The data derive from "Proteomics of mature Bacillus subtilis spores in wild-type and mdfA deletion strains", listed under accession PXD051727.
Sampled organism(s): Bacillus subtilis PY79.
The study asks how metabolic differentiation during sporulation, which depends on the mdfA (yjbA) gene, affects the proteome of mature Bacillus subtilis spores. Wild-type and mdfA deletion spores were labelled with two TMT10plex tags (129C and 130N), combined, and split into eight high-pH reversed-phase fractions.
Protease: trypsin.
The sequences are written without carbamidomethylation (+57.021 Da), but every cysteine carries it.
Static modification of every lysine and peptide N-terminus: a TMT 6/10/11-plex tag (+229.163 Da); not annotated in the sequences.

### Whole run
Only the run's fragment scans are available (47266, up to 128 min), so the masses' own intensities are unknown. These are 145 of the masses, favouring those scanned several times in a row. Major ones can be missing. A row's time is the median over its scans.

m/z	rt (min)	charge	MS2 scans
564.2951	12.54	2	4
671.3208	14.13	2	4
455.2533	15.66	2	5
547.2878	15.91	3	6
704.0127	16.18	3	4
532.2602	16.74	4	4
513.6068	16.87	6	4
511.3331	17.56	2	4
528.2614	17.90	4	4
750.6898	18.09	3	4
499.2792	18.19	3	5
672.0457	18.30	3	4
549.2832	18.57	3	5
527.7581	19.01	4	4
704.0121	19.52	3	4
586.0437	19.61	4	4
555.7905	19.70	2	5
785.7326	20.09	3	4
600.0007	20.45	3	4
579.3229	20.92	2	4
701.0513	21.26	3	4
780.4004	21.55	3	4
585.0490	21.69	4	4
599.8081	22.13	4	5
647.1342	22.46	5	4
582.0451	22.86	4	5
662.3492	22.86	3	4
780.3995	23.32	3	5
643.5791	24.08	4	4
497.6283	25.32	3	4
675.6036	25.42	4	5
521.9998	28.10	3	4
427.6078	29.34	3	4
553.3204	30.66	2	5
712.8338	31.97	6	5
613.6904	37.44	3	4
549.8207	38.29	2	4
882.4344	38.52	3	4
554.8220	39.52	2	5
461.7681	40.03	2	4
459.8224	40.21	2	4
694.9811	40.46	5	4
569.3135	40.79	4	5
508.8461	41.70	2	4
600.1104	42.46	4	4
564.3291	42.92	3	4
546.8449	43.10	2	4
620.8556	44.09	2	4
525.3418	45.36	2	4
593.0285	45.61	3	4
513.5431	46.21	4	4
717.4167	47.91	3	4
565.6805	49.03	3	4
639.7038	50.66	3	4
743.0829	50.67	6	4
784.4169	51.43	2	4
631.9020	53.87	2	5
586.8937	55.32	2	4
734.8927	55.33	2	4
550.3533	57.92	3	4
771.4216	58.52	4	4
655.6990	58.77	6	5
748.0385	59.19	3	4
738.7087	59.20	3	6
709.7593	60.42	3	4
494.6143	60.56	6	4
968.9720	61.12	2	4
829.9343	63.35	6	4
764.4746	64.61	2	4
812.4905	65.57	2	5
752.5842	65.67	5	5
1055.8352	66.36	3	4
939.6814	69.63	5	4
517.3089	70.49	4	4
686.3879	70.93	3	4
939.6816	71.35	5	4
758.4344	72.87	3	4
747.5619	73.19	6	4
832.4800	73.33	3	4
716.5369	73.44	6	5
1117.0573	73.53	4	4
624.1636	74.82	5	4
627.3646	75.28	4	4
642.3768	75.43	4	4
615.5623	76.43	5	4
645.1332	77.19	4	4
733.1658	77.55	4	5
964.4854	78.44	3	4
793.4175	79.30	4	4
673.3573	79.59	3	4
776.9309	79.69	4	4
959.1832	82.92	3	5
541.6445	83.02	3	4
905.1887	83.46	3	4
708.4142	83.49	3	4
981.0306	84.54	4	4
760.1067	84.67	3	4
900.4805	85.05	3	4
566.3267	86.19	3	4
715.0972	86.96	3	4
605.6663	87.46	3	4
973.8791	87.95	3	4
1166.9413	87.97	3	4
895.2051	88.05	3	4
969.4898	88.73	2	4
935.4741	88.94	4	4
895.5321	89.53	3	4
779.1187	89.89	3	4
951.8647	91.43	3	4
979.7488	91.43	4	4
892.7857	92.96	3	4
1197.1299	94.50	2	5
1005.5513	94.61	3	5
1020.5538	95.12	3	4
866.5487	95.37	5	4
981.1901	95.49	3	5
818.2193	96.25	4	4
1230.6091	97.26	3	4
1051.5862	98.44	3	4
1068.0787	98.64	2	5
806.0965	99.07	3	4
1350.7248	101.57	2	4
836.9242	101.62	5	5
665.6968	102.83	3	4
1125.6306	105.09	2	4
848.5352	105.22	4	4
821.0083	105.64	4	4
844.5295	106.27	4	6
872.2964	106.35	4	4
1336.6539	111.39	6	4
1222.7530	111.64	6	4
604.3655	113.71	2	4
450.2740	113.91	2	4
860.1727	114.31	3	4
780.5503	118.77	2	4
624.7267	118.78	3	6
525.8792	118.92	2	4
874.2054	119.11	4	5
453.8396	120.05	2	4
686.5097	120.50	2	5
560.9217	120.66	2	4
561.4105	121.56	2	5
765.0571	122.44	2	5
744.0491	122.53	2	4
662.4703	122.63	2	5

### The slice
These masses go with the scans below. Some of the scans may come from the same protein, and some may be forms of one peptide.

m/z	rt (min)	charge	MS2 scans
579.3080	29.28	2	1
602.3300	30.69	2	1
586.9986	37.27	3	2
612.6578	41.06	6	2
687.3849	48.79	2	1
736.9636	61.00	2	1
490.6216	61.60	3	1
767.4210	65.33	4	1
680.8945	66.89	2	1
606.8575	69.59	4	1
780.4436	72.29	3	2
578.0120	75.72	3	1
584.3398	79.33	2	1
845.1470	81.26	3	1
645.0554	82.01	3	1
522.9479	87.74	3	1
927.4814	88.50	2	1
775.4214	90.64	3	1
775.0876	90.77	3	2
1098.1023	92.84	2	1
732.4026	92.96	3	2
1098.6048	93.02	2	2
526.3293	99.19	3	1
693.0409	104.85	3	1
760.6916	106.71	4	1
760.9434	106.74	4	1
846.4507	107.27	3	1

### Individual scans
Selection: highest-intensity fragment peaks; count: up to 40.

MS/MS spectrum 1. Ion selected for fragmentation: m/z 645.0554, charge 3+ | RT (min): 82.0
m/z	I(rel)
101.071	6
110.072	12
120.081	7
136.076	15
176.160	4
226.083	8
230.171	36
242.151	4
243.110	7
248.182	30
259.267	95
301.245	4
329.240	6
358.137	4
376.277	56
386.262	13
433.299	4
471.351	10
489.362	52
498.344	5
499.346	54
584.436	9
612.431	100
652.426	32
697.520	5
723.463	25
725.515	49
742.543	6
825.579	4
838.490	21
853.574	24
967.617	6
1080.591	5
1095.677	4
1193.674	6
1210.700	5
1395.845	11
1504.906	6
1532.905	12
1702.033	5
Fragment assignments: 612.431 -> b4, 376.277 -> y1, 499.346 -> b3, 489.362 -> y2, 725.515 -> b5, 230.171 -> intact tag, 652.426 -> y3, 723.463 -> y4, 853.574 -> b6, 838.490 -> y5, 136.076 -> imm(Y), 386.262 -> b2, 471.351 -> a3, 584.436 -> a4, 243.110 -> internal-QN, 329.240 -> b1, 1193.674 -> b9-17, 967.617 -> b7, 101.071 -> imm(Q), 697.520 -> a5, 1080.591 -> y7, 1210.700 -> b9, 301.245 -> a1, 1095.677 -> b8, 825.579 -> a6, 358.137 -> internal-NQD, 242.151 -> internal-LQ
Peptide: VGLLLQNQDAYLK [high]

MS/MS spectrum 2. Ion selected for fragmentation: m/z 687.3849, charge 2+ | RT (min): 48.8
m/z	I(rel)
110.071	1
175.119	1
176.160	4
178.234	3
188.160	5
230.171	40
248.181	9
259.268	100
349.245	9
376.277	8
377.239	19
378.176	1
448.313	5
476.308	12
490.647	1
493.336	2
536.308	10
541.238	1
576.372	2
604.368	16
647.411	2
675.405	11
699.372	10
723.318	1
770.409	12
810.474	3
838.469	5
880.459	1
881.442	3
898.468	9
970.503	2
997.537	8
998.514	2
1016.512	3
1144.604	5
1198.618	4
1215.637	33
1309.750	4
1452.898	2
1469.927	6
Fragment assignments: 230.171 -> intact tag, 377.239 -> b1, 604.368 -> b3, 770.409 -> y4, 476.308 -> b2, 675.405 -> b4, 699.372 -> y3, 536.308 -> y2, 898.468 -> y5, 349.245 -> a1, 997.537 -> y6, 376.277 -> y1, 448.313 -> a2, 838.469 -> b5, 881.442 -> y5-17, 810.474 -> a5, 576.372 -> a3, 647.411 -> a4
Peptide: FVQAYCK [high]

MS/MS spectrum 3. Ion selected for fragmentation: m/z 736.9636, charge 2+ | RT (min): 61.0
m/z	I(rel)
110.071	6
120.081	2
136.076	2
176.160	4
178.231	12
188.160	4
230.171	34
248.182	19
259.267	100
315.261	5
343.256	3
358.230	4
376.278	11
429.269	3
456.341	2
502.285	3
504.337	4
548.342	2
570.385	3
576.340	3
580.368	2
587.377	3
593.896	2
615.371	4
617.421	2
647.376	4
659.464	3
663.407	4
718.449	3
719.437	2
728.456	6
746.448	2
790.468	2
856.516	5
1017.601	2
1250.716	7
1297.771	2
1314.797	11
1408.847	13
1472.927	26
Fragment assignments: 230.171 -> intact tag, 1472.927 -> precursor, 376.278 -> y1, 728.456 -> b5, 856.516 -> b6, 615.371 -> b4, 504.337 -> y2, 587.377 -> a4, 502.285 -> b3, 617.421 -> y3
Peptide: GTNILQLQK [fairly high]
Further peaks fit a co-eluting peptide: QAFAVM[Oxidation]GFK (2+, m/z 736.92): 429.269 -> b2, 576.340 -> b3, 580.368 -> y3, 647.376 -> b4, 746.448 -> b5

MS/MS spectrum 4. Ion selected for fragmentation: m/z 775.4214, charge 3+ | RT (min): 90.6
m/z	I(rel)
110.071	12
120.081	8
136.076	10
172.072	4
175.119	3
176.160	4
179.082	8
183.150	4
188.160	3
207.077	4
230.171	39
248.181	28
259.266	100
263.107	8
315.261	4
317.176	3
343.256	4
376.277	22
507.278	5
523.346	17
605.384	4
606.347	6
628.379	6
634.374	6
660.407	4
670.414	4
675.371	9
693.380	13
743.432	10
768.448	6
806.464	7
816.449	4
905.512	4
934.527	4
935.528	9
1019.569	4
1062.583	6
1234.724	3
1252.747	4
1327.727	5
Fragment assignments: 230.171 -> intact tag, 376.277 -> y1, 523.346 -> y2, 693.380 -> b4, 110.071 -> imm(H), 136.076 -> imm(Y), 935.528 -> b6 M+1, 675.371 -> b4-18, 120.081 -> imm(F), 806.464 -> b5, 606.347 -> b3, 1062.583 -> b7, 507.278 -> b2, 660.407 -> y3, 934.527 -> b6
Peptide: YNVSLQQLMELN[Deamidated]HFK at M+1 [medium] or YNVSLQQLMELNHFK at M+2 [very low]

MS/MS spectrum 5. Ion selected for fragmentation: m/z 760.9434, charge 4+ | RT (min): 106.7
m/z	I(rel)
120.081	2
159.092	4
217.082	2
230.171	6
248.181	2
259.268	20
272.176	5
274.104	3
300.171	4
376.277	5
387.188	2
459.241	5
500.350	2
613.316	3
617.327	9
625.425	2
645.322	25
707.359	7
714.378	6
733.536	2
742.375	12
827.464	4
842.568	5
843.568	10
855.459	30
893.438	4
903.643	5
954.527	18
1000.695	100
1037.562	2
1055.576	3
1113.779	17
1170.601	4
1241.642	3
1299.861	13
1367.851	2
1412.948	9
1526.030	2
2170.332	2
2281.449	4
Fragment assignments: 1000.695 -> y5, 855.459 -> b5, 645.322 -> b3, 954.527 -> b6, 1113.779 -> y6, 1299.861 -> y7, 742.375 -> b4, 1412.948 -> y8, 617.327 -> a3, 230.171 -> intact tag, 714.378 -> a4, 272.176 -> internal-IW-28, 459.241 -> b2, 903.643 -> y4, 376.277 -> y1, 827.464 -> a5, 300.171 -> internal-IW, 159.092 -> imm(W), 1170.601 -> b8, 1055.576 -> b7, 274.104 -> internal-DAS, 1241.642 -> b9, 733.536 -> y2, 217.082 -> internal-TD, 387.188 -> internal-VTDA, 1526.030 -> y9, 1037.562 -> b7-18, 625.425 -> internal-PGLK
Peptide: DNWPIVTDASGEIIWIPGLKK at M+1 [high]

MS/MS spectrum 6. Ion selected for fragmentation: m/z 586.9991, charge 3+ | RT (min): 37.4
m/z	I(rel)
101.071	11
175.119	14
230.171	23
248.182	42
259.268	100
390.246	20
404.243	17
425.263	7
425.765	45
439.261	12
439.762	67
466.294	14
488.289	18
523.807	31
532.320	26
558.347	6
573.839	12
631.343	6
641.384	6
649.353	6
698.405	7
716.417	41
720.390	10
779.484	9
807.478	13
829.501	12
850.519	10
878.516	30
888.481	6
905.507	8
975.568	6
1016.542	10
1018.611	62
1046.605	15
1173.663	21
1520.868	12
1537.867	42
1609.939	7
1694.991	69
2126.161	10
Fragment assignments: 716.417 -> b6, 230.171 -> intact tag, 175.119 -> y1, 1520.868 -> b14-64, 829.501 -> b7, 101.071 -> imm(Q), 698.405 -> b6-18, 558.347 -> b4, 641.384 -> b5-18
Peptide: GTLGTGLAGM[Oxidation]QPVRR [fairly high]

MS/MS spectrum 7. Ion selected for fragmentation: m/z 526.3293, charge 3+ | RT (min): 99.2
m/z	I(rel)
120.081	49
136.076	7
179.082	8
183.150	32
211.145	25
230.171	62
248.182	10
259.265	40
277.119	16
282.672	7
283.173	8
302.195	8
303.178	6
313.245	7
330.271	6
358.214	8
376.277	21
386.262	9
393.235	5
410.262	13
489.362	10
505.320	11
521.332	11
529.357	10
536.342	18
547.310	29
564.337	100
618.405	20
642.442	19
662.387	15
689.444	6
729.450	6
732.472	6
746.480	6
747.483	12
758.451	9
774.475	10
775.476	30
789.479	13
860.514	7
Fragment assignments: 230.171 -> intact tag, 376.277 -> y1, 618.405 -> y3, 642.442 -> b4, 789.479 -> b5, 505.320 -> y2, 529.357 -> b3, 860.514 -> b6
Peptide: VSLLM[Oxidation]AVLEK [fairly high]

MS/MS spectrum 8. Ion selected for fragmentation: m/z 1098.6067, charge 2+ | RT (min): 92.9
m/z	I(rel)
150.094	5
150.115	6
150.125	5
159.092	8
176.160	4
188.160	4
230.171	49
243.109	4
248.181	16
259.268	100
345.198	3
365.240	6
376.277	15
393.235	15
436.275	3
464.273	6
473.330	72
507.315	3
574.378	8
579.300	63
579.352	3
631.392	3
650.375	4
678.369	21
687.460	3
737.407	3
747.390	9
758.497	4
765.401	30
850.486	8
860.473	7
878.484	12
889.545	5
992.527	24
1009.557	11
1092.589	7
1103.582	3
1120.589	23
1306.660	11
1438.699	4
Fragment assignments: 473.330 -> y2, 579.300 -> b3, 230.171 -> intact tag, 765.401 -> b5, 992.527 -> b7, 1120.589 -> b8, 678.369 -> b4, 376.277 -> y1, 393.235 -> b1, 878.484 -> b6, 1306.660 -> b9, 747.390 -> b5-18, 574.378 -> y3, 159.092 -> imm(W), 850.486 -> a6, 860.473 -> b6-18, 1092.589 -> a8, 464.273 -> b2, 365.240 -> a1, 889.545 -> y6, 758.497 -> y5, 243.109 -> internal-NQ, 650.375 -> a4, 436.275 -> a2, 737.407 -> a5, 687.460 -> y4
Peptide: YADVSLNQWMALTPK at M+1 [high]

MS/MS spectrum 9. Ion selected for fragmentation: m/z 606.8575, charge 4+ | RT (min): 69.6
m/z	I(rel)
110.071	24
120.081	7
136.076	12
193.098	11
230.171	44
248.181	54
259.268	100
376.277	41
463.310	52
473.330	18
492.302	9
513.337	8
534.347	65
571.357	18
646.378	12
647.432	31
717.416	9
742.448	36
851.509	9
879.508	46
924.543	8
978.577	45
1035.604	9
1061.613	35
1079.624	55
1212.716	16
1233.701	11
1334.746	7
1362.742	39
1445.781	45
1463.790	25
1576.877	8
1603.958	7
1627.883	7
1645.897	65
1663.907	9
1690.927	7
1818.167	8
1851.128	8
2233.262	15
Fragment assignments: 534.347 -> y3, 1645.897 -> b13-18, 1079.624 -> b7, 463.310 -> y2, 879.508 -> b5, 978.577 -> b6, 1445.781 -> b11-18, 230.171 -> intact tag, 376.277 -> y1, 1362.742 -> b10, 742.448 -> b4, 1061.613 -> b7-18, 647.432 -> y4, 1463.790 -> b11, 110.071 -> imm(H), 136.076 -> imm(Y), 1233.701 -> b9, 851.509 -> a5, 492.302 -> b2, 1663.907 -> b13, 1576.877 -> b12, 1334.746 -> a10
Peptide: YVIHHVTPGETLSIIASK at M+1 [high]

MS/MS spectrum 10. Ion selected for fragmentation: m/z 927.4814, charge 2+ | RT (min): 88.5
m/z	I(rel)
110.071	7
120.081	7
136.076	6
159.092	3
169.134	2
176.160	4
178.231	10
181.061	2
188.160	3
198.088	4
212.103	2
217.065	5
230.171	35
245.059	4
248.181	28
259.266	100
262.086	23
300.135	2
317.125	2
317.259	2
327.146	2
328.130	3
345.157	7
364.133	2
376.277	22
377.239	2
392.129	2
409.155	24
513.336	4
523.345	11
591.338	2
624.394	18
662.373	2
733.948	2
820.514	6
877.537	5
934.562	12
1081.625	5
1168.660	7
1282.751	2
Fragment assignments: -
Peptide: no reliable match

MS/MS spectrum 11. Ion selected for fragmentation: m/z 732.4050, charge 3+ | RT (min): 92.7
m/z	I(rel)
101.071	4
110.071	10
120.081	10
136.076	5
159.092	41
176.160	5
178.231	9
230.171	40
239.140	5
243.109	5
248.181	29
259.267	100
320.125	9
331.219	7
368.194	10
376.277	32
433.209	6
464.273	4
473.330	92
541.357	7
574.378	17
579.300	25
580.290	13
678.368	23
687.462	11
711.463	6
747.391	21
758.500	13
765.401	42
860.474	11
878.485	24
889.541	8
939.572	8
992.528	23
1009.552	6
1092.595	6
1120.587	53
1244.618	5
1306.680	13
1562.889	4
Fragment assignments: 473.330 -> y2, 1120.587 -> b8, 765.401 -> b5, 159.092 -> imm(W), 230.171 -> intact tag, 376.277 -> y1, 579.300 -> b3, 878.485 -> b6, 678.368 -> b4, 992.528 -> b7, 747.391 -> b5-18, 574.378 -> y3, 758.500 -> y5, 860.474 -> b6-18, 687.462 -> y4, 889.541 -> y6, 1092.595 -> a8, 136.076 -> imm(Y), 243.109 -> internal-NQ, 101.071 -> imm(Q), 464.273 -> b2
Peptide: YADVSLNQWMALTPK [high]

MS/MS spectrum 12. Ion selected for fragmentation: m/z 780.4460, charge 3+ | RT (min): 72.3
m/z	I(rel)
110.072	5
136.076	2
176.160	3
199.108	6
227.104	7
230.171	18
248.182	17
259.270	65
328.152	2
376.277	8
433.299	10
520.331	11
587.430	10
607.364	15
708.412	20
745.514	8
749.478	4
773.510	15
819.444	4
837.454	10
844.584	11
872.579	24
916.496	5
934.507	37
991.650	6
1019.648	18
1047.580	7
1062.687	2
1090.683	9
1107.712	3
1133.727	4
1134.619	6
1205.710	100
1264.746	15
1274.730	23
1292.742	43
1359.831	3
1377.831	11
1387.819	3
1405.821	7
Fragment assignments: 1205.710 -> b6, 1292.742 -> b7, 934.507 -> y7, 872.579 -> b3, 1274.730 -> b7-18, 708.412 -> y5, 1019.648 -> b4, 230.171 -> intact tag, 1264.746 -> a7, 773.510 -> b2, 607.364 -> y4, 1377.831 -> a8, 520.331 -> y3, 844.584 -> a3, 837.454 -> y6, 433.299 -> y2, 587.430 -> b1, 1090.683 -> b5, 376.277 -> y1, 745.514 -> a2, 1405.821 -> b8, 227.104 -> internal-PE, 991.650 -> a4, 199.108 -> internal-PE-28, 1134.619 -> y9, 916.496 -> y7-18, 819.444 -> y6-18, 1387.819 -> b8-18, 1062.687 -> a5, 328.152 -> internal-PET
Peptide: KWVFADSLPETSSGK [high]

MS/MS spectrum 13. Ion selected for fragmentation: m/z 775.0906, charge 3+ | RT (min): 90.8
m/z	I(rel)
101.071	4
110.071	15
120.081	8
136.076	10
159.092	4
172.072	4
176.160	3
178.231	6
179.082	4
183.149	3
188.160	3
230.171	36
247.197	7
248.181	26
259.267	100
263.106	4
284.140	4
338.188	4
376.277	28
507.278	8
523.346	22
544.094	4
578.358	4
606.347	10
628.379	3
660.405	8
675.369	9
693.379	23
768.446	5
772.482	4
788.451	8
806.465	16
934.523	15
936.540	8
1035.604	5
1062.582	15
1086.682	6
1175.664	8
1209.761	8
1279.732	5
Fragment assignments: 230.171 -> intact tag, 376.277 -> y1, 693.379 -> b4, 523.346 -> y2, 806.465 -> b5, 934.523 -> b6, 110.071 -> imm(H), 1062.582 -> b7, 606.347 -> b3, 136.076 -> imm(Y), 675.369 -> b4-18, 120.081 -> imm(F), 660.405 -> y3, 507.278 -> b2, 1175.664 -> b8, 788.451 -> b5-18, 578.358 -> a3, 101.071 -> imm(Q)
Peptide: YNVSLQQLMELN[Deamidated]HFK [low] or YNVSLQQLMELNHFK at M+1 [very low]

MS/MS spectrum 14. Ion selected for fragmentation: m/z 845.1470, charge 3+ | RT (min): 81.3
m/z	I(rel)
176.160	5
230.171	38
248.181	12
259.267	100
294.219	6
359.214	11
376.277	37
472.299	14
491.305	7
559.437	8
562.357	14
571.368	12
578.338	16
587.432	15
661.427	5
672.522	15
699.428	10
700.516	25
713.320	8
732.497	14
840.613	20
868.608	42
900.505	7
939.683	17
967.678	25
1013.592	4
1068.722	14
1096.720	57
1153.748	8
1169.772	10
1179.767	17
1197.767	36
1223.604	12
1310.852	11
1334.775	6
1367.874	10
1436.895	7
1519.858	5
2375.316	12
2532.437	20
Fragment assignments: 230.171 -> intact tag, 376.277 -> y1, 2532.437 -> precursor, 472.299 -> b2, 732.497 -> y4, 571.368 -> b3, 359.214 -> b1, 699.428 -> b4, 900.505 -> b6, 1334.775 -> y10, 1519.858 -> y12, 1013.592 -> b7
Peptide: ELVQSNLNAGSVMLDSLRK at M+1 [high]

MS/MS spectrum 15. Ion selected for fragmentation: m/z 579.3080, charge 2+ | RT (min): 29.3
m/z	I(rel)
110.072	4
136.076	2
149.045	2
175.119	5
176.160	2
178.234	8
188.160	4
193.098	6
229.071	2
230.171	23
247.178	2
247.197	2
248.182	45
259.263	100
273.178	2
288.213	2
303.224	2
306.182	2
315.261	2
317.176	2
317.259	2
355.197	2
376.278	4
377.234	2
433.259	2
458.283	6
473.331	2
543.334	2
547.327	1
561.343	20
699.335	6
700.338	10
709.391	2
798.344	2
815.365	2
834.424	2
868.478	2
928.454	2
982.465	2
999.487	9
Fragment assignments: 230.171 -> intact tag, 700.338 -> y6 M+1, 458.283 -> b2, 699.335 -> y6, 175.119 -> y1, 110.072 -> imm(H), 709.391 -> b5, 315.261 -> a1, 355.197 -> b5^2
Peptide: LDHGGWSR at M+1 [very low]

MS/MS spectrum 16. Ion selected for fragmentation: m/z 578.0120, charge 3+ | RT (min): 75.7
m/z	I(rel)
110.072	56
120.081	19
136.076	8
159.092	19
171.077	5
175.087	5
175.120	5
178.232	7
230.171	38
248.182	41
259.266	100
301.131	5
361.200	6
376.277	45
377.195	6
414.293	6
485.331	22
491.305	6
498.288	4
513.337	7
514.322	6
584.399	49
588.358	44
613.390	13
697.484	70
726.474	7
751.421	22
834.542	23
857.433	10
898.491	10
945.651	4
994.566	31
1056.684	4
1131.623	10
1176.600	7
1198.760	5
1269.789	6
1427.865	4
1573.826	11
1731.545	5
Fragment assignments: 697.484 -> b5, 110.072 -> imm(H), 584.399 -> b4, 376.277 -> y1, 588.358 -> y3, 230.171 -> intact tag, 834.542 -> b6, 485.331 -> b3, 751.421 -> y4, 120.081 -> imm(F), 898.491 -> y5, 136.076 -> imm(Y), 414.293 -> b2, 491.305 -> y2
Peptide: ALAVLHFYPDK [high]

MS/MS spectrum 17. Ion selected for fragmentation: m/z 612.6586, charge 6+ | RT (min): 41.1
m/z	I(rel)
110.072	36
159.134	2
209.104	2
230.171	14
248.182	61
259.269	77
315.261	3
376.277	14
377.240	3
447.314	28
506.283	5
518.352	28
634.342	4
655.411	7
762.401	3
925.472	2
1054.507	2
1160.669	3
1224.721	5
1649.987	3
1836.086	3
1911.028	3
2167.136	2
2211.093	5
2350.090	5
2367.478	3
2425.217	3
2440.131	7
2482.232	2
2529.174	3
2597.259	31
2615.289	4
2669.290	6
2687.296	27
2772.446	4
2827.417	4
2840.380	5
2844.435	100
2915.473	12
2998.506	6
Fragment assignments: -
Peptide: unknown

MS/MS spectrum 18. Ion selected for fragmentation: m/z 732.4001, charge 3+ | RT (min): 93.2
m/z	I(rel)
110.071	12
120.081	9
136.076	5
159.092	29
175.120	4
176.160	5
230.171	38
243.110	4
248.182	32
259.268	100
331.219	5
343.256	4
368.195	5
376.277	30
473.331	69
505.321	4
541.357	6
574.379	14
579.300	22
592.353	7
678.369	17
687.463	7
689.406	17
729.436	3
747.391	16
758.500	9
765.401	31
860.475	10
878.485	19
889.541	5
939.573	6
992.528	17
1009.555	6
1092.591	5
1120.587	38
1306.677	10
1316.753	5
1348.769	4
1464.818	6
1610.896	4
Same precursor as scan 11. Shared peaks include that scan's b7, b8, y1, y2, y3, y4, y5 and y6.
Fragment assignments: 473.331 -> y2, 1120.587 -> b8, 230.171 -> intact tag, 765.401 -> b5, 376.277 -> y1, 159.092 -> imm(W), 579.300 -> b3, 878.485 -> b6, 992.528 -> b7, 678.369 -> b4, 747.391 -> b5-18, 574.379 -> y3, 860.475 -> b6-18, 1306.677 -> b9, 758.500 -> y5, 687.463 -> y4, 136.076 -> imm(Y), 889.541 -> y6, 1092.591 -> a8, 243.110 -> internal-NQ
Peptide: YADVSLNQWMALTPK [high]

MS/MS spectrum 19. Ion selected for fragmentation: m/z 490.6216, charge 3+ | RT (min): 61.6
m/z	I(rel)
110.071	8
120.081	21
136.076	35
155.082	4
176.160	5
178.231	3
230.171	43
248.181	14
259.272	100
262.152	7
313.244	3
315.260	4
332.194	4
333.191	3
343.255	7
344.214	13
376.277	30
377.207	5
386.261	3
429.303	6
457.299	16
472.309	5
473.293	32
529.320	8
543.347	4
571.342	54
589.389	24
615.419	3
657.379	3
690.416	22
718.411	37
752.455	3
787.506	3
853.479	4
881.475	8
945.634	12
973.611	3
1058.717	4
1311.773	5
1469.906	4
Fragment assignments: 571.342 -> b3, 230.171 -> intact tag, 718.411 -> b4, 136.076 -> imm(Y), 473.293 -> y2-17, 376.277 -> y1, 589.389 -> y3, 690.416 -> a4, 120.081 -> imm(F), 457.299 -> b2, 344.214 -> b1, 881.475 -> b5, 429.303 -> a2, 472.309 -> y2-18, 853.479 -> a5, 543.347 -> a3, 752.455 -> y4
Peptide: NINFYVNK [high]

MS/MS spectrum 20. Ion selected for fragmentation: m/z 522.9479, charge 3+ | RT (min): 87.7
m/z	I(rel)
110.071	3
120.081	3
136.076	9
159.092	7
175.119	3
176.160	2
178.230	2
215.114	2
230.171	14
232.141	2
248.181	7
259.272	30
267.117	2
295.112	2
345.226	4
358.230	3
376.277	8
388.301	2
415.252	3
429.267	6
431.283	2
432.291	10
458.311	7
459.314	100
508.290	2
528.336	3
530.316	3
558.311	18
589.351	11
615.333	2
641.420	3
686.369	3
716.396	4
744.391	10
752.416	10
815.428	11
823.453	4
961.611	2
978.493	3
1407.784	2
Fragment assignments: 558.311 -> b3, 230.171 -> intact tag, 815.428 -> b5, 589.351 -> y5, 744.391 -> b4, 752.416 -> y6, 136.076 -> imm(Y), 458.311 -> y4, 159.092 -> imm(W), 429.267 -> b2, 345.226 -> y3, 823.453 -> y7, 716.396 -> a4, 358.230 -> b1, 530.316 -> a3, 175.119 -> y1, 978.493 -> b6, 232.141 -> y2, 215.114 -> y2-17
Peptide: QAEWAYMLLGR [high]

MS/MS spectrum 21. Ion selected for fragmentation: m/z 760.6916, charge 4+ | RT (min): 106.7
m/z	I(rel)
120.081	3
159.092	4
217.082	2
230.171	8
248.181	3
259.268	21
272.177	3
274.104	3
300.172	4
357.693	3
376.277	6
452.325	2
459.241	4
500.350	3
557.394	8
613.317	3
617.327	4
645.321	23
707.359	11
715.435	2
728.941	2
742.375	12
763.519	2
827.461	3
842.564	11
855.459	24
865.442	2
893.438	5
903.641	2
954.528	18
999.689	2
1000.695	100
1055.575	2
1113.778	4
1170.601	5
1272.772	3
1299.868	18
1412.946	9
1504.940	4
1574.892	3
Fragment assignments: 1000.695 -> y5, 855.459 -> b5, 645.321 -> b3, 1299.868 -> y7, 954.528 -> b6, 742.375 -> b4, 1412.946 -> y8, 557.394 -> y6^2, 230.171 -> intact tag, 376.277 -> y1, 1170.601 -> b8, 1113.778 -> y6, 617.327 -> a3, 459.241 -> b2, 300.172 -> internal-IW, 159.092 -> imm(W), 272.177 -> internal-IW-28, 274.104 -> internal-DAS, 827.461 -> a5, 903.641 -> y4, 452.325 -> y4^2, 763.519 -> y9^2, 217.082 -> internal-TD, 1055.575 -> b7
Peptide: DNWPIVTDASGEIIWIPGLKK [high]

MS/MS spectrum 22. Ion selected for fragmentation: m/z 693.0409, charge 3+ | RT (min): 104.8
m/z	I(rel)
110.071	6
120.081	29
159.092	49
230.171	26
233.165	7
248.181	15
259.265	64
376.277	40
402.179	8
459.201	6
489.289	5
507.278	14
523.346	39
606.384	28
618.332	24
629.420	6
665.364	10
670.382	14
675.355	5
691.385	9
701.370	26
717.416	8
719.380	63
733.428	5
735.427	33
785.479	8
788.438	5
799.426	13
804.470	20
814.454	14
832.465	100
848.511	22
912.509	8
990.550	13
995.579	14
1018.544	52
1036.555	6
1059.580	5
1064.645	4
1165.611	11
Fragment assignments: 832.465 -> b6, 719.380 -> b5, 1018.544 -> b7, 159.092 -> imm(W), 376.277 -> y1, 523.346 -> y2, 735.427 -> y4-64, 120.081 -> imm(F), 606.384 -> y3-64, 701.370 -> b5-18, 230.171 -> intact tag, 618.332 -> b4, 848.511 -> y5-64, 804.470 -> a6, 814.454 -> b6-18, 995.579 -> y6-64, 670.382 -> y3, 990.550 -> a7, 799.426 -> y4, 1165.611 -> b8, 691.385 -> a5, 912.509 -> y5, 1059.580 -> y6, 489.289 -> b3
Peptide: TGTETLWFLEM[Oxidation]FK [high]

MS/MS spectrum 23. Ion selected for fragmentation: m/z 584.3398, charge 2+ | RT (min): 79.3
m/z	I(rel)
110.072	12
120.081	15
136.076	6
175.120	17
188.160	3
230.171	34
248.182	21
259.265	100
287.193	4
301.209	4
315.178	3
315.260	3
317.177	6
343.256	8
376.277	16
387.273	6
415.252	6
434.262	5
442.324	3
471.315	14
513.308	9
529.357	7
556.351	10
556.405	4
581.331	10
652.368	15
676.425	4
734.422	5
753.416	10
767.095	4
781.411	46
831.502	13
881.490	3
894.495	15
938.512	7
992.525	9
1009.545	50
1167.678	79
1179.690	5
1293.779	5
Fragment assignments: 1167.678 -> precursor, 781.411 -> b5, 230.171 -> intact tag, 175.120 -> y1, 120.081 -> imm(F), 894.495 -> b6, 652.368 -> b4, 581.331 -> b3, 753.416 -> a5, 387.273 -> y3, 434.262 -> b2, 734.422 -> y6, 287.193 -> b1, 881.490 -> y7
Peptide: GFFAELVR [high]

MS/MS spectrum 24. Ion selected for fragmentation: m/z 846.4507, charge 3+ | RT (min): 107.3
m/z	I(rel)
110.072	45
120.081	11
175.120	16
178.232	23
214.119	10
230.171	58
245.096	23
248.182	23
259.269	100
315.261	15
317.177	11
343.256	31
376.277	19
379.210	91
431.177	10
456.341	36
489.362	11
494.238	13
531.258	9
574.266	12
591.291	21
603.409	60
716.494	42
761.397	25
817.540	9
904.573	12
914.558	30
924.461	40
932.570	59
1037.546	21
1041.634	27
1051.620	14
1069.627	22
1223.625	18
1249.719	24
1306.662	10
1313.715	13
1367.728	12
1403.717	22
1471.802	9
Fragment assignments: 379.210 -> y3, 603.409 -> b3, 932.570 -> b6, 230.171 -> intact tag, 110.072 -> imm(H), 716.494 -> b4, 924.461 -> y8, 456.341 -> b2, 343.256 -> b1, 914.558 -> b6-18, 1041.634 -> a7, 761.397 -> y7, 1249.719 -> b9-64, 245.096 -> internal-PM[Oxidation], 1069.627 -> b7, 1403.717 -> y12-64, 1037.546 -> y9, 591.291 -> y5, 1223.625 -> y10, 175.120 -> y1, 315.261 -> a1, 1051.620 -> b7-18, 1313.715 -> b9, 494.238 -> y4, 904.573 -> a6, 574.266 -> y5-17, 120.081 -> imm(F), 431.177 -> internal-PM[Oxidation]W, 1306.662 -> y11-64
Peptide: ILFLESHPM[Oxidation]WLYGLPN[Deamidated]GFR at M+1 [fairly high]

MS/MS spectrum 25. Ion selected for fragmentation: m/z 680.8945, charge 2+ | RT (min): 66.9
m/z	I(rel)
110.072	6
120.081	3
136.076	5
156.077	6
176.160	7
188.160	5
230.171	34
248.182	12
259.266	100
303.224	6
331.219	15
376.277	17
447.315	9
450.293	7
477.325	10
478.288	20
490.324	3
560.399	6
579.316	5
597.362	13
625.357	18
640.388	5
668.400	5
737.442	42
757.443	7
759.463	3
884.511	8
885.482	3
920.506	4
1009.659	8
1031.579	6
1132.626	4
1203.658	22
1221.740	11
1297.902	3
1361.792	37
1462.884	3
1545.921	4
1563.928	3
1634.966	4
Fragment assignments: -
Peptide: no reliable match

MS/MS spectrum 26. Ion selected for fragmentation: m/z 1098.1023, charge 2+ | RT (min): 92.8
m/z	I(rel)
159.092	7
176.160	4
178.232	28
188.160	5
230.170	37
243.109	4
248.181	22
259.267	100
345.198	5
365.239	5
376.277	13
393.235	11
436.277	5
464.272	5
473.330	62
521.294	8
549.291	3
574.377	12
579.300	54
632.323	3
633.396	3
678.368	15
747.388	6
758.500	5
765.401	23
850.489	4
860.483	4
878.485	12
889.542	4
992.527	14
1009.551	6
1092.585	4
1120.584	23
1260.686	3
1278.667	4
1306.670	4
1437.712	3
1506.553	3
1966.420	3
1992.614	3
Same neutral mass as scan 11, at another charge and at about the same time. The peaks in common include that scan's b6, b7, b8, y1, y2, y3, y5 and y6.
Fragment assignments: 473.330 -> y2, 579.300 -> b3, 230.170 -> intact tag, 765.401 -> b5, 1120.584 -> b8, 678.368 -> b4, 992.527 -> b7, 376.277 -> y1, 878.485 -> b6, 574.377 -> y3, 393.235 -> b1, 159.092 -> imm(W), 747.388 -> b5-18, 365.239 -> a1, 758.500 -> y5, 464.272 -> b2, 436.277 -> a2, 1092.585 -> a8, 850.489 -> a6, 889.542 -> y6, 243.109 -> internal-NQ, 1306.670 -> b9, 1278.667 -> a9, 1437.712 -> b10
Peptide: YADVSLNQWMALTPK [high]

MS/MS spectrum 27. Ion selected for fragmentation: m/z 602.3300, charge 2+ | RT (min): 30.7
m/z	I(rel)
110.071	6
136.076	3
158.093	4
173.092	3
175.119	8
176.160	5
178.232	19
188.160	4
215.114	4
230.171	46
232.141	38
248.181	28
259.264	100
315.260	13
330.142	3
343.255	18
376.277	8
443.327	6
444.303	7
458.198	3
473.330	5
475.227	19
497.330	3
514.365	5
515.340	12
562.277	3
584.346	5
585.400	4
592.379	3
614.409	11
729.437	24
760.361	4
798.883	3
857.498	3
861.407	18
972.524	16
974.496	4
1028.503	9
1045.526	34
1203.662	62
Fragment assignments: 1203.662 -> precursor, 230.171 -> intact tag, 232.141 -> y2, 729.437 -> b5, 475.227 -> y4, 861.407 -> y8, 343.255 -> b1, 972.524 -> b7, 315.260 -> a1, 515.340 -> b3, 614.409 -> b4, 175.119 -> y1, 444.303 -> b2, 158.093 -> y1-17, 760.361 -> y7, 215.114 -> y2-17, 857.498 -> b6, 458.198 -> y4-17, 497.330 -> b3-18, 330.142 -> y3-17
Peptide: ITAVDQDGR [high]

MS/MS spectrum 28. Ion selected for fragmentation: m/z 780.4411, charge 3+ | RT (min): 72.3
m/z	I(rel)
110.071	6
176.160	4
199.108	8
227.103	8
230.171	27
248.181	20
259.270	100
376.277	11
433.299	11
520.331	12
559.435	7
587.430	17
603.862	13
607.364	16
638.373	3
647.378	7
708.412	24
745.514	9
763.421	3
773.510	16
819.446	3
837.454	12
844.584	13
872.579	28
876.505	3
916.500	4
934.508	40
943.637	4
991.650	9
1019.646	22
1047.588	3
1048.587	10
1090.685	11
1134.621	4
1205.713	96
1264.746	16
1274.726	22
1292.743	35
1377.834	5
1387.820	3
The same precursor as scan 12 and at about the same time. Recurring here: that scan's y1, y2, y3, y4, y5, y6, y7 and y9.
Fragment assignments: 1205.713 -> b6, 934.508 -> y7, 1292.743 -> b7, 872.579 -> b3, 230.171 -> intact tag, 708.412 -> y5, 1274.726 -> b7-18, 1019.646 -> b4, 587.430 -> b1, 607.364 -> y4, 773.510 -> b2, 1264.746 -> a7, 844.584 -> a3, 837.454 -> y6, 520.331 -> y3, 433.299 -> y2, 1090.685 -> b5, 376.277 -> y1, 991.650 -> a4, 745.514 -> a2, 199.108 -> internal-PE-28, 227.103 -> internal-PE, 559.435 -> a1, 916.500 -> y7-18, 1134.621 -> y9, 1387.820 -> b8-18, 819.446 -> y6-18, 1047.588 -> y8
Peptide: KWVFADSLPETSSGK [fairly high]

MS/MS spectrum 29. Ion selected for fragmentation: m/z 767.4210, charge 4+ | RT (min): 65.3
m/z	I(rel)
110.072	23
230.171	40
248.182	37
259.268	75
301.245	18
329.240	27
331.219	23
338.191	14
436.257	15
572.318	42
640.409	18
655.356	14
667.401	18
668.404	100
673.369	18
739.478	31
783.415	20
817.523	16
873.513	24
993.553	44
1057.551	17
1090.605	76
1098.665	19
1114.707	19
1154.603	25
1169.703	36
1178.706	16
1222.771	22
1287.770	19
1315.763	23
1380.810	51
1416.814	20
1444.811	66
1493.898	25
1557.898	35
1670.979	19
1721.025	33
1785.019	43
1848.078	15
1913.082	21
Fragment assignments: 1090.605 -> y11-64, 1444.811 -> b8, 1380.810 -> b8-64, 993.553 -> y10-64, 1785.019 -> b11, 572.318 -> y6, 230.171 -> intact tag, 1557.898 -> b9, 1721.025 -> b11-64, 329.240 -> b1, 1493.898 -> b9-64, 1154.603 -> y11, 1315.763 -> b7, 110.072 -> imm(H), 1913.082 -> b12, 783.415 -> y8-64, 1416.814 -> a8, 1670.979 -> b10, 1287.770 -> a7, 1114.707 -> b6-64, 301.245 -> a1, 1057.551 -> y10, 1178.706 -> b6, 436.257 -> internal-QPPI, 655.356 -> y7-64
Peptide: VPM[Oxidation]TFKHELLNQPPIQM[Oxidation]PGGSVR [fairly high]

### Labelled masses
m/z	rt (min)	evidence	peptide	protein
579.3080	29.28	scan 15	LDHGGWSR at M+1 (only a guess)	oxdD, if the peptide is right
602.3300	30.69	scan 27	ITAVDQDGR	oxdD
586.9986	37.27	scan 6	GTLGTGLAGM[Oxidation]QPVRR	tilS
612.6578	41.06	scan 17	not assigned	-
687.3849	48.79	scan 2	FVQAYCK	tilS
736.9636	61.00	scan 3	GTNILQLQK	cwlH
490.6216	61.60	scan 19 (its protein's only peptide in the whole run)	NINFYVNK	yrkN (rests on one peptide)
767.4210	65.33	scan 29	VPM[Oxidation]TFKHELLNQPPIQM[Oxidation]PGGSVR	oxdD
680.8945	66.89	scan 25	not assigned	-
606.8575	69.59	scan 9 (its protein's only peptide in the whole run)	YVIHHVTPGETLSIIASK at M+1	ykvP (rests on one peptide)
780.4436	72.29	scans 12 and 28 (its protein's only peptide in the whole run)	KWVFADSLPETSSGK	yhfT (rests on one peptide)
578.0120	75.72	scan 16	ALAVLHFYPDK	cwlH
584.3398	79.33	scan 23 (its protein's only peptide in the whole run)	GFFAELVR	spsL (rests on one peptide)
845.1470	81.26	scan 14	ELVQSNLNAGSVMLDSLRK at M+1	oxdD
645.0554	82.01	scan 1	VGLLLQNQDAYLK	radA
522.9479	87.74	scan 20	QAEWAYMLLGR	oxdD
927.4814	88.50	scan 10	not assigned	-
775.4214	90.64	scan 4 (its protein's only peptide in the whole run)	YNVSLQQLMELN[Deamidated]HFK at M+1 (uncertain)	ykvP (rests on one peptide)
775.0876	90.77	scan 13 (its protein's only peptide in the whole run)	YNVSLQQLMELN[Deamidated]HFK (uncertain)	ykvP (rests on one peptide)
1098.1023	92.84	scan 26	YADVSLNQWMALTPK	oxdD
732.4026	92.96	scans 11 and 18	YADVSLNQWMALTPK	oxdD
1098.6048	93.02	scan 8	YADVSLNQWMALTPK at M+1	oxdD
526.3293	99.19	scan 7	VSLLM[Oxidation]AVLEK	radA
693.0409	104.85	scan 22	TGTETLWFLEM[Oxidation]FK	oxdD
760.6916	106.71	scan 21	DNWPIVTDASGEIIWIPGLKK	tilS
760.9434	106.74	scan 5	DNWPIVTDASGEIIWIPGLKK at M+1	tilS
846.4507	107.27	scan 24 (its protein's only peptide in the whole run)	ILFLESHPM[Oxidation]WLYGLPN[Deamidated]GFR at M+1	ykvP (rests on one peptide)

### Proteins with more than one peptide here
- Scans 1 and 7: 2 peptides of DNA repair protein RadA (radA, P37572). These scans cover residues 335-344 and 346-358 of its 458 residues.
- Scans 2, 5, 6 and 21: 3 peptides of tRNA(Ile)-lysidine synthase (tilS, P37563). These scans cover residues 67-73, 141-155 and 422-442 of its 472 residues.
- Scans 3 and 16: 2 peptides of N-acetylmuramoyl-L-alanine amidase CwlH (cwlH, P54450). These scans cover residues 184-203 of its 250 residues.
- Scans 4, 9, 13 and 24: 3 peptides of Spore protein YkvP (ykvP, O31681). These scans cover residues 3-21 and 342-374 of its 399 residues.
- Scans 8, 11, 14, 18, 20, 22, 26, 27 and 29: 6 peptides of Oxalate decarboxylase OxdD (oxdD, O34767). These scans cover residues 108-118, 121-129, 230-252, 332-344 and 348-381 of its 392 residues. Scan 15 may belong here too.